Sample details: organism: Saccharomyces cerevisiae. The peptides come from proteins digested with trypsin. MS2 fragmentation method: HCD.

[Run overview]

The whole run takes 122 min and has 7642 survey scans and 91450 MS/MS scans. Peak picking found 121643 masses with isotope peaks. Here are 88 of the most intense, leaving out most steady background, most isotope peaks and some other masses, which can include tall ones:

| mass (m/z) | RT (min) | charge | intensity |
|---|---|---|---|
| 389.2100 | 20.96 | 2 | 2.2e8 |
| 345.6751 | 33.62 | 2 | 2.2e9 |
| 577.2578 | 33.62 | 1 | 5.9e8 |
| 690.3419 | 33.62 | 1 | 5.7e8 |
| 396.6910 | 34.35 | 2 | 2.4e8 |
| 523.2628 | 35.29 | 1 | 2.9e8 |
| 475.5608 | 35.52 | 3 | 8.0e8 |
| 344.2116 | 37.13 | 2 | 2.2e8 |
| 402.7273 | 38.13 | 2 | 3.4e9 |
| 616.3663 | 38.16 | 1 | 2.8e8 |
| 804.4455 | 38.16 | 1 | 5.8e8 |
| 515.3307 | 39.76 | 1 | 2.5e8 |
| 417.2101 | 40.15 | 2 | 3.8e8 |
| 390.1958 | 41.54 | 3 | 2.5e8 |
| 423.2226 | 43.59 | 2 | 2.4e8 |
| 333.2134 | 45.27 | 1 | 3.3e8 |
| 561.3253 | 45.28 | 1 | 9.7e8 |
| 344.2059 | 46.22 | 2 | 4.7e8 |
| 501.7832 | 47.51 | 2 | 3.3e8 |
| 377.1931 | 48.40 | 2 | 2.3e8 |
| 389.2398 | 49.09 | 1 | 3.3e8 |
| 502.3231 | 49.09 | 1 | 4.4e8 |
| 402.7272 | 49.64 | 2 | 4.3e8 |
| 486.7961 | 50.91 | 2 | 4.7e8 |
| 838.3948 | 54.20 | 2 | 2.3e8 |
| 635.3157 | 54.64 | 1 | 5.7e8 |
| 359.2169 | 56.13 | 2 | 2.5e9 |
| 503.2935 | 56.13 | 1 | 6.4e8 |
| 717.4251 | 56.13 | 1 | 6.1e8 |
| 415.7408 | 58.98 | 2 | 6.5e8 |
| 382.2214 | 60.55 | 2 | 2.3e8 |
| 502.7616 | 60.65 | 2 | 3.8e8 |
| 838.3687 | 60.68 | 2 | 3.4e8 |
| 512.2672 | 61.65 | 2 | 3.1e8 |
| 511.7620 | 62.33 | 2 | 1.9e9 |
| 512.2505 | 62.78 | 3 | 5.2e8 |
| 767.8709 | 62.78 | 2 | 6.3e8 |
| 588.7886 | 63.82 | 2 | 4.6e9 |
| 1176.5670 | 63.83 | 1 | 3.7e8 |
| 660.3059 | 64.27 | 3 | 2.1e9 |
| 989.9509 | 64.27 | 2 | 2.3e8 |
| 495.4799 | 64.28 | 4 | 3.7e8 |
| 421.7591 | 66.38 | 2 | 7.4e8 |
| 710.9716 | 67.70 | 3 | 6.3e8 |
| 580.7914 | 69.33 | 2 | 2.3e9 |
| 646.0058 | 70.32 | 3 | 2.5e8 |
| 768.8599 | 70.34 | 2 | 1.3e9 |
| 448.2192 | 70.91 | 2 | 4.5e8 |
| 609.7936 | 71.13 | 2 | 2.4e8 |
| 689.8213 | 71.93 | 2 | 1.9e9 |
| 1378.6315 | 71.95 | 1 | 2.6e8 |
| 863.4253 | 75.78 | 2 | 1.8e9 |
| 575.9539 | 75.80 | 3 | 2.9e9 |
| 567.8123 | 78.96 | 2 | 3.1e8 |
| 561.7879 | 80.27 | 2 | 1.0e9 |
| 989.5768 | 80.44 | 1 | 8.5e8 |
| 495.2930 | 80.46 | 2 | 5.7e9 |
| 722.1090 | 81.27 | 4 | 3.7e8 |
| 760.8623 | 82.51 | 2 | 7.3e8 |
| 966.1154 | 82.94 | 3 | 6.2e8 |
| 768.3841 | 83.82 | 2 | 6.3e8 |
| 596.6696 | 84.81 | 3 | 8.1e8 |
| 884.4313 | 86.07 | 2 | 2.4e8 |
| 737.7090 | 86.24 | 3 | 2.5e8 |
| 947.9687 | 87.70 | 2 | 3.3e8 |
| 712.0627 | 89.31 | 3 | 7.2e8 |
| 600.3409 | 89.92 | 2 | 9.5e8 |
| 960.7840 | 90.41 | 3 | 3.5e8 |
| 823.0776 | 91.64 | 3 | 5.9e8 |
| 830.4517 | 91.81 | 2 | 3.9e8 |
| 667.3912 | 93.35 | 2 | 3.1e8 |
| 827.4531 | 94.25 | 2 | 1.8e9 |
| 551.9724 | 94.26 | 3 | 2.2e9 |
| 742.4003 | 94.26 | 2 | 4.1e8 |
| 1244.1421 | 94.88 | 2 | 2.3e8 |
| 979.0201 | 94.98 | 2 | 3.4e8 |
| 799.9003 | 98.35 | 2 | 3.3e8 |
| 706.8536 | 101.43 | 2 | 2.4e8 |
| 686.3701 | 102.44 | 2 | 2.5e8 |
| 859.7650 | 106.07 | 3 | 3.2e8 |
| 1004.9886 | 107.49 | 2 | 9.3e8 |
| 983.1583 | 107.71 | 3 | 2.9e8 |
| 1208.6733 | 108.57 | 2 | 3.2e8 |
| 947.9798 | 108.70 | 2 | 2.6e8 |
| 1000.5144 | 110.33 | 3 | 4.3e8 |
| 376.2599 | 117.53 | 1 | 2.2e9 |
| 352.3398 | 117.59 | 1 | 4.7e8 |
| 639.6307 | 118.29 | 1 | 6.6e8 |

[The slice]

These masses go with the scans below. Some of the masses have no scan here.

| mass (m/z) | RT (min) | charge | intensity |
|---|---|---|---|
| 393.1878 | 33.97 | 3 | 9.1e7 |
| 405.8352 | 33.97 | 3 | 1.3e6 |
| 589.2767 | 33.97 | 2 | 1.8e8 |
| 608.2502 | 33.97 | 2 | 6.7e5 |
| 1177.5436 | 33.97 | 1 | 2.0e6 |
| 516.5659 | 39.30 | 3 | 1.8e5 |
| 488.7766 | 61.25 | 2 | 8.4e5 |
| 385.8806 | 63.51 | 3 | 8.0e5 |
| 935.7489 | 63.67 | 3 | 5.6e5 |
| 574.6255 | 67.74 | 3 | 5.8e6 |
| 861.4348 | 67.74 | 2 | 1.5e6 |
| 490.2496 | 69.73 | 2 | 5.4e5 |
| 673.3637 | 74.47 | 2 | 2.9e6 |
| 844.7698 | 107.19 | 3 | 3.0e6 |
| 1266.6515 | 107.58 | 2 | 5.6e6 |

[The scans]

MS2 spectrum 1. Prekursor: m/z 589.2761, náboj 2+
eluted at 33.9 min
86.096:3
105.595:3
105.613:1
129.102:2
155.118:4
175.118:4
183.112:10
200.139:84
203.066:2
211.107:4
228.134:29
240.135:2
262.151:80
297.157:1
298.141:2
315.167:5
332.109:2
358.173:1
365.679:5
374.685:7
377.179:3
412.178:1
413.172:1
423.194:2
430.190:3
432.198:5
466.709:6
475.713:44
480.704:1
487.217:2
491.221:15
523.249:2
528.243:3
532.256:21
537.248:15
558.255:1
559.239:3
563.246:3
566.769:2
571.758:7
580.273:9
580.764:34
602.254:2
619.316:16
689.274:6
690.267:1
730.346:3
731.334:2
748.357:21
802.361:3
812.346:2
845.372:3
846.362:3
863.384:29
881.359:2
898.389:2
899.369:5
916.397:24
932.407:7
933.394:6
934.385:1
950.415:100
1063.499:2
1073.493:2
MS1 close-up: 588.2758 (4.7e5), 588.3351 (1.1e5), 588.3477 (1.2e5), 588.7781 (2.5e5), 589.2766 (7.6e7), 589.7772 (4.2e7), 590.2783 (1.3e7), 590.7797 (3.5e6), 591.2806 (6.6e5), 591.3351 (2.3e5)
Annotated peaks: 175.12 is y1, 262.15 is y2, 377.18 is y3, 491.22 is y4, 619.32 is y5, 748.36 is y6, 374.69 is y6++, 863.38 is y7, 432.20 is y7++, 950.42 is y8, 475.71 is y8++, 1063.50 is y9, 532.26 is y9++, 228.13 is b2, 315.17 is b3, 430.19 is b4, 559.24 is b5, 916.40 is b8, 730.35 is y6-H2O, 731.33 is y6-NH3, 365.68 is y6-H2O++, 845.37 is y7-H2O, 846.36 is y7-NH3, 423.19 is y7-H2O++, 932.41 is y8-H2O, 933.39 is y8-NH3, 466.71 is y8-H2O++, 523.25 is y9-H2O++, 211.11 is b2-NH3, 297.16 is b3-H2O, 298.14 is b3-NH3, 412.18 is b4-H2O, 413.17 is b4-NH3, 898.39 is b8-H2O, 899.37 is b8-NH3, 200.14 is a2, 580.27 is precursor-H2O++, 580.76 is precursor-NH3++, 203.07 is int. SD, 332.11 is int. SDE, 358.17 is int. KND, 487.22 is int. DEKN, 86.10 is immonium L/I
First choice: NLSDEKNDSR (99%)

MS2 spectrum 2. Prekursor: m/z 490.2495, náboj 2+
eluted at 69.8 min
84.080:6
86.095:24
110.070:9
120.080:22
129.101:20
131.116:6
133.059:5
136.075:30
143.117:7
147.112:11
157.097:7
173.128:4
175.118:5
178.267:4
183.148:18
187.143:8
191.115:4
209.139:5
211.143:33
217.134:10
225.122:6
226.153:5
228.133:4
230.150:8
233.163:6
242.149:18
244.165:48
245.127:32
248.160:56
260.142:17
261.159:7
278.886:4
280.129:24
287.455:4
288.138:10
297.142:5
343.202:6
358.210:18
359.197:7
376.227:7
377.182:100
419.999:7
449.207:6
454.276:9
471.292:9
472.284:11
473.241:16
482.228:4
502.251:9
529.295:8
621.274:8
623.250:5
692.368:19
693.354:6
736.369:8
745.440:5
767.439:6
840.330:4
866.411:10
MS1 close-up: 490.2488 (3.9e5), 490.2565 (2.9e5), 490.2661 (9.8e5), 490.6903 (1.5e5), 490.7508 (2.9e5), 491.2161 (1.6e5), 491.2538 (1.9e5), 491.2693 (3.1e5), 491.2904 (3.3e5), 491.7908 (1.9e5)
Annotated peaks: 147.11 is y1, 244.17 is y2, 359.20 is y3, 472.28 is y4, 529.30 is y5, 692.37 is y6, 866.41 is y7, 288.14 is b2, 129.10 is y1-H2O, 228.13 is y4-NH3++, 260.14 is a2, 449.21 is int. YGLD, 84.08 is immonium K-NH3, 86.10 is immonium L/I, 136.08 is immonium Y
First choice: LC[+71.0371]YGLDPK (90%)

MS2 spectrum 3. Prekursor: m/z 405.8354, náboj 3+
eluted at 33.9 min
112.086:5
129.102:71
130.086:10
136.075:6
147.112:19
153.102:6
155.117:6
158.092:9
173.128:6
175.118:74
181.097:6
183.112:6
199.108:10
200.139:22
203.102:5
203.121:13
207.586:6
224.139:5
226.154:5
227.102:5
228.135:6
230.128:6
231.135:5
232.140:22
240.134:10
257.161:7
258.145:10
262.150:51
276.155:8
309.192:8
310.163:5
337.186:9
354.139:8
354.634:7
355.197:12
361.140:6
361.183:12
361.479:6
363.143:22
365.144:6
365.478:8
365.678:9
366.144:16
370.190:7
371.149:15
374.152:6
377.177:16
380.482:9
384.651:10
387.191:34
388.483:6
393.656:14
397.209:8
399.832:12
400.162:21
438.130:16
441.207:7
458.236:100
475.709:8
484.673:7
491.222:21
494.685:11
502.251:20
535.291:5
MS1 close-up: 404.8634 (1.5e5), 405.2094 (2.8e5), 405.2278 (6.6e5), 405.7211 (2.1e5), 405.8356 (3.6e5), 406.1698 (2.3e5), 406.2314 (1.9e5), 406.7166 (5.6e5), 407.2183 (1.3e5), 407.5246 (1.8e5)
Compared with scan 1, this peptide measures about 37.95 Da heavier. Shared peaks include that scan's b2, y1, y2, y3 and y4. Shifted by that mass, divided by the ion's charge: scan 1's y8++ to 494.69.
Annotated peaks: 175.12 is y1, 262.15 is y2, 377.18 is y3, 491.22 is y4, 310.16 is y5++, 494.69 is y8++, 228.14 is b2, 363.14 is b6++, 158.09 is y1-NH3, 365.68 is y6-H2O++, 354.14 is b6-H2O++, 354.63 is b6-NH3++, 200.14 is a2, 399.83 is precursor-H2O+++, 400.16 is precursor-NH3+++, 112.09 is immonium R-NH3
First choice: NLSDEKNDSR with a calcium ion in place of two protons (+37.947 Da) (unlocalised) (90%)

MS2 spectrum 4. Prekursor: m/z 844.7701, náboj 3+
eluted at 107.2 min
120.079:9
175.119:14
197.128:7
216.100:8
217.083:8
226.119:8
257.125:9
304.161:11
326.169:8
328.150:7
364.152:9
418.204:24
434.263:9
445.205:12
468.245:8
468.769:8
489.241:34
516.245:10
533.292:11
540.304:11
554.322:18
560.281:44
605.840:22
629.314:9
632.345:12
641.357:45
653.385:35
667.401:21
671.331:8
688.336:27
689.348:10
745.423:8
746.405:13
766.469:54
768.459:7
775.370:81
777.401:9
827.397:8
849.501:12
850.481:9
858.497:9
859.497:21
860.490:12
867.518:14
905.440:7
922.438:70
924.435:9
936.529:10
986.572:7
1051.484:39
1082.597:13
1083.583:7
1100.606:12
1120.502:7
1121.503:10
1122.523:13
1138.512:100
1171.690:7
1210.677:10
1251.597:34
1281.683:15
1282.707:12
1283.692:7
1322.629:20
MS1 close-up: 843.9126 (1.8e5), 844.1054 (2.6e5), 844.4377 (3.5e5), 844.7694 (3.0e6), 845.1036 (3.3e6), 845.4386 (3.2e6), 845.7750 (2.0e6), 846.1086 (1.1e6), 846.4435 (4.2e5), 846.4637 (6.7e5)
Annotated peaks: 175.12 is y1, 304.16 is y2, 418.20 is y3, 489.24 is y4, 560.28 is y5, 688.34 is y6, 775.37 is y7, 922.44 is y8, 1051.48 is y9, 1138.51 is y10, 1251.60 is y11, 1322.63 is y12, 197.13 is b2, 326.17 is b3, 540.30 is b5, 653.39 is b6, 766.47 is b7, 867.52 is b8, 1082.60 is b10, 1210.68 is b11, 1120.50 is y10-H2O, 849.50 is b8-H2O, 936.53 is b9-H2O, 216.10 is int. SQ, 217.08 is int. SE, 257.13 is int. QQ, 328.15 is int. PET, 364.15 is int. SEF, 445.21 is int. TSQQ, 554.32 is int. PETLL, 667.40 is int. PETLLI, 120.08 is immonium F
First choice: VPETLLITSQQALSEFSQAANER (95%)

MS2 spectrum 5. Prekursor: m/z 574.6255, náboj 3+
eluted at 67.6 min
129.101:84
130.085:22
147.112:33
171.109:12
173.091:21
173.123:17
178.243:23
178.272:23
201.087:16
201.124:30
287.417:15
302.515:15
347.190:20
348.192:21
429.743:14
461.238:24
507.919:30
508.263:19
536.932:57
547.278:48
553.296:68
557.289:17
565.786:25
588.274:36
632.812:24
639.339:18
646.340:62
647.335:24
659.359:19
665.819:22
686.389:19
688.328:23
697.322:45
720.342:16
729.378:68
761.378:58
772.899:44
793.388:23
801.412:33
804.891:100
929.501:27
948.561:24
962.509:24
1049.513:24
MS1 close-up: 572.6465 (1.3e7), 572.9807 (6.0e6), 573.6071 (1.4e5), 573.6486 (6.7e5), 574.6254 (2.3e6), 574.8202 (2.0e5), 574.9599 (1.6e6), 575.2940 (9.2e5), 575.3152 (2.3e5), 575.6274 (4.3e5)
Annotated peaks: 147.11 is y1, 347.19 is y3, 547.28 is y5, 646.34 is y6, 793.39 is y7, 461.24 is y8++, 632.81 is y11++, 697.32 is y12++, 761.38 is y13++, 507.92 is y13+++, 804.89 is y14++, 536.93 is y14+++, 201.12 is b2, 801.41 is b7, 929.50 is b8, 129.10 is y1-H2O, 130.09 is y1-NH3, 729.38 is y7-CH4SO, 688.33 is y12-H2O++, 772.90 is y14-CH4SO++, 553.30 is precursor-CH4SO+++, 173.09 is int. AE-CO, 201.09 is int. AE
First choice: LSKEDIDKM[+15.9949]VAEAEK (99%)

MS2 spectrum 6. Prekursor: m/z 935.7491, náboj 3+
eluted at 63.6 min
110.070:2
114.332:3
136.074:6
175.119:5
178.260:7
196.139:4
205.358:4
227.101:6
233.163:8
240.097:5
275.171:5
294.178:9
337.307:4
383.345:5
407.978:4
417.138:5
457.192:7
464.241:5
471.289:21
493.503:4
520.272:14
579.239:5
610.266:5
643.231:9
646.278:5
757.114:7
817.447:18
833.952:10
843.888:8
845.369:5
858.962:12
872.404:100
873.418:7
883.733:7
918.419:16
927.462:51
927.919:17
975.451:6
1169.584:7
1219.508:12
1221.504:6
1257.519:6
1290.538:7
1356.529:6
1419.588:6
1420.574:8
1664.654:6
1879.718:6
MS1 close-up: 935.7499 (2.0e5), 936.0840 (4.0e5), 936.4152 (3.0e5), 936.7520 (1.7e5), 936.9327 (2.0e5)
Annotated peaks: 275.17 is y2, 471.29 is y4, 927.46 is y8, 464.24 is y8++, 975.45 is b8, 1219.51 is b10, 610.27 is b10++, 1290.54 is b11, 1419.59 is b12, 1257.52 is b22-NH3++, 233.16 is a2, 457.19 is int. PTEE
First choice: FIDNAREEEDAEEDSQPTEEPVQK (90%)

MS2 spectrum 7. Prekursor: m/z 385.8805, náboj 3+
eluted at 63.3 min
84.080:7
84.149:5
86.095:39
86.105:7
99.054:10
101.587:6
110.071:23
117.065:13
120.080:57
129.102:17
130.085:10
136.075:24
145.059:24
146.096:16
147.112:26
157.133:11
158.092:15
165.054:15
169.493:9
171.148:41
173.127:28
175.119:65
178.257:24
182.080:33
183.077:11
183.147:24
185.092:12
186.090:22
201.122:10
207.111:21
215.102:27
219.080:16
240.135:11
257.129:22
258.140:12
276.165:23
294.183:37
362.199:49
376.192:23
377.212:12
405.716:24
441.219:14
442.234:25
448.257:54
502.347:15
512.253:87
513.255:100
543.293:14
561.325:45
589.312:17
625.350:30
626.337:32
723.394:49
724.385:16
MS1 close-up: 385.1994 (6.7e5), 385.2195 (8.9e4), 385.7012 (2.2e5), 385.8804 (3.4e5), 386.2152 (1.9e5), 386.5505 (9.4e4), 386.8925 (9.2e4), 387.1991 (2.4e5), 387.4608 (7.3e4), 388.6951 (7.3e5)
Annotated peaks: 175.12 is y1, 376.19 is y3, 513.26 is y4, 257.13 is y4++, 626.34 is y5, 723.39 is y6, 362.20 is y6++, 405.72 is y7++, 158.09 is y1-NH3, 171.15 is a2, 86.10 is immonium L/I, 110.07 is immonium H, 120.08 is immonium F
First choice: VVFSPIHSNR (99%)

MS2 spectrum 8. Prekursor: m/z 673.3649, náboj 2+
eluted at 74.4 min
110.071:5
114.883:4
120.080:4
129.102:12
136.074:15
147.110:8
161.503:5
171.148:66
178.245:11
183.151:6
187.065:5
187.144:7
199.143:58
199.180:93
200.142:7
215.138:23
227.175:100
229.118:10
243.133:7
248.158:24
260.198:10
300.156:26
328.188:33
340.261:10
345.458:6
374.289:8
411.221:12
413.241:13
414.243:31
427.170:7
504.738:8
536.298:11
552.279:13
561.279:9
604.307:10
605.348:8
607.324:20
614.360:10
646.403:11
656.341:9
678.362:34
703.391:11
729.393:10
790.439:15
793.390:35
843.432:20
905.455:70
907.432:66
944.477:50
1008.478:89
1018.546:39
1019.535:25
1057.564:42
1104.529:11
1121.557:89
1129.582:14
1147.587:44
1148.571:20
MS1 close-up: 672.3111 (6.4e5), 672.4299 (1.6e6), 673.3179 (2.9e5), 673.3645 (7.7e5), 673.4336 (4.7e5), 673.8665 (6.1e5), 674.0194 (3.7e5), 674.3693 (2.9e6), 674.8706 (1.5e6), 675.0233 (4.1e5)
Annotated peaks: 147.11 is y1, 248.16 is y2, 703.39 is y6, 790.44 is y7, 905.46 is y8, 1018.55 is y9, 1147.59 is y10, 199.14 is b2, 328.19 is b3, 129.10 is y1-H2O, 1129.58 is y10-H2O, 171.15 is a2
First choice: VVELN[+0.9840]SVNEITK (98%)

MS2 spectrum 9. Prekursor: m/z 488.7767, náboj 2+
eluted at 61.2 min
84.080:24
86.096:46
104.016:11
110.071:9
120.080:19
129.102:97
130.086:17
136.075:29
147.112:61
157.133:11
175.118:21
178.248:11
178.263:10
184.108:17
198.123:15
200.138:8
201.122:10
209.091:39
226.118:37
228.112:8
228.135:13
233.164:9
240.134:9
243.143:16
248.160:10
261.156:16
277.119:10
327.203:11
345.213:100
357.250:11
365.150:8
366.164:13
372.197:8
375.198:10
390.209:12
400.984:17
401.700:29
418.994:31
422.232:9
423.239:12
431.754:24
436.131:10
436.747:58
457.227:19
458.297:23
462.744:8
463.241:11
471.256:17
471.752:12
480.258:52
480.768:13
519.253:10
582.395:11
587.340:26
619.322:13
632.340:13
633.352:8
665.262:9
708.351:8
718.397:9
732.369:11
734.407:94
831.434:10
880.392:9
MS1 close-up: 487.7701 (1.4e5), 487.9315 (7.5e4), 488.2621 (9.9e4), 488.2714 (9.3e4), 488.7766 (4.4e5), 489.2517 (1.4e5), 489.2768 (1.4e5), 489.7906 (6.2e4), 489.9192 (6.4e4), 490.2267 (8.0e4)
Annotated peaks: 147.11 is y1, 248.16 is y2, 345.21 is y3, 458.30 is y4, 587.34 is y5, 734.41 is y6, 431.75 is y7++, 243.14 is b2, 390.21 is b3, 519.25 is b4, 632.34 is b5, 129.10 is y1-H2O, 130.09 is y1-NH3, 327.20 is y3-H2O, 423.24 is y7-NH3++, 226.12 is b2-NH3, 372.20 is b3-H2O, 480.26 is precursor-NH3++, 277.12 is int. FE, 84.08 is immonium K-NH3, 86.10 is immonium L/I, 120.08 is immonium F
First choice: NKFEIPTK (99%)

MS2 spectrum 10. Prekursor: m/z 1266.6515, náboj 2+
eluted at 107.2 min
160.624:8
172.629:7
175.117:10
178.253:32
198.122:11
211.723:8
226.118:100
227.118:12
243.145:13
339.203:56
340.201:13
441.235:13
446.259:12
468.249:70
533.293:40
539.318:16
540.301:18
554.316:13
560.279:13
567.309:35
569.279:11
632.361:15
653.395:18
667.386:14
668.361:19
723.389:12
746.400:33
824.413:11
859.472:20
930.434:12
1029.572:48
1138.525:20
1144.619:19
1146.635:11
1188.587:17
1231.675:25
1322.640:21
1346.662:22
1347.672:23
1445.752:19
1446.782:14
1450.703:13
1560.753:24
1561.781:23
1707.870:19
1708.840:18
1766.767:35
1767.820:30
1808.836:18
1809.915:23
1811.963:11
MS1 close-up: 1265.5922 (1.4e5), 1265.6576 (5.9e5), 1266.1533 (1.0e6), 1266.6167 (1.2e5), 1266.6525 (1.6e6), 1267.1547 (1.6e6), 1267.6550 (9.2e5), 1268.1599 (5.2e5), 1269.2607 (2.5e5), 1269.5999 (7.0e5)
Same neutral mass as scan 4, in a different charge state and at about the same time. Shared peaks include that scan's b5, b6, y1, y5, y10 and y12.
Annotated peaks: 175.12 is y1, 560.28 is y5, 1138.53 is y10, 1322.64 is y12, 1450.70 is y13, 540.30 is b5, 653.40 is b6, 1560.75 is y14-H2O
First choice: VPETLLITSQQALSEFSQAANER (90%)

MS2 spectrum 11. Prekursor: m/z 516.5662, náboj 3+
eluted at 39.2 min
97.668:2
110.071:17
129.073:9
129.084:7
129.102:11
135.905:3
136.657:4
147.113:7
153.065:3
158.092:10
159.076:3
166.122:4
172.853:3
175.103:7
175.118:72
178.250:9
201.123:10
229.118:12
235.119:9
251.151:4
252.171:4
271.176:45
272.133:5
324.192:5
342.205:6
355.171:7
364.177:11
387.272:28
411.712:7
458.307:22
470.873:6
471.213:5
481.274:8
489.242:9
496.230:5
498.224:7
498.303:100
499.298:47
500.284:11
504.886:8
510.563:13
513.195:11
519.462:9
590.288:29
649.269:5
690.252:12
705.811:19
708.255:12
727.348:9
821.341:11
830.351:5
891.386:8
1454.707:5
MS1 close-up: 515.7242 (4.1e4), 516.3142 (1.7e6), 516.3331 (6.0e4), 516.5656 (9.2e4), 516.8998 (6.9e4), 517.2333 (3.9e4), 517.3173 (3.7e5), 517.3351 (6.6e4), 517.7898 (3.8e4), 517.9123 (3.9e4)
Annotated peaks: 175.12 is y1, 489.24 is y4, 590.29 is y5, 727.35 is y6, 364.18 is y6++, 705.81 is y12++, 235.12 is b2, 708.26 is b6, 821.34 is b7, 158.09 is y1-NH3, 355.17 is y6-H2O++, 411.71 is y7-H2O++, 690.25 is b6-H2O, 510.56 is precursor-H2O+++, 110.07 is immonium H
First choice: HPNDEDIHTANER (99%)

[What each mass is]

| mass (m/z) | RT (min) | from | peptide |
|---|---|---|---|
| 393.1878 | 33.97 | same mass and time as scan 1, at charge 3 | NLSDEKNDSR |
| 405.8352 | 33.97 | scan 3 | NLSDEKNDSR, carrying a calcium ion in place of two protons (+37.947 Da) at an undetermined site |
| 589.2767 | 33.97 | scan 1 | NLSDEKNDSR |
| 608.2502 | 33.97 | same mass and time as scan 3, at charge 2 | NLSDEKNDSR with a calcium ion in place of two protons (+37.947 Da); the site is not settled |
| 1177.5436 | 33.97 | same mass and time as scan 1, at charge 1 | NLSDEKNDSR |
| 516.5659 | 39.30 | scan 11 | HPNDEDIHTANER |
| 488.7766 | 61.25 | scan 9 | NKFEIPTK |
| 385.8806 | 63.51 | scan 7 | VVFSPIHSNR |
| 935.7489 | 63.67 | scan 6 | FIDNAREEEDAEEDSQPTEEPVQK |
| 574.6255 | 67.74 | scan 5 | LSKEDIDKM[+15.9949]VAEAEK |
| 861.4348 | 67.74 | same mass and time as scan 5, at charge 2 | LSKEDIDKM[+15.9949]VAEAEK |
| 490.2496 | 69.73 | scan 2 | LC[+71.0371]YGLDPK |
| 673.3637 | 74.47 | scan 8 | VVELN[+0.9840]SVNEITK |
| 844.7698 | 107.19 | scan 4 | VPETLLITSQQALSEFSQAANER |
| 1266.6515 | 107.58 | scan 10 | VPETLLITSQQALSEFSQAANER |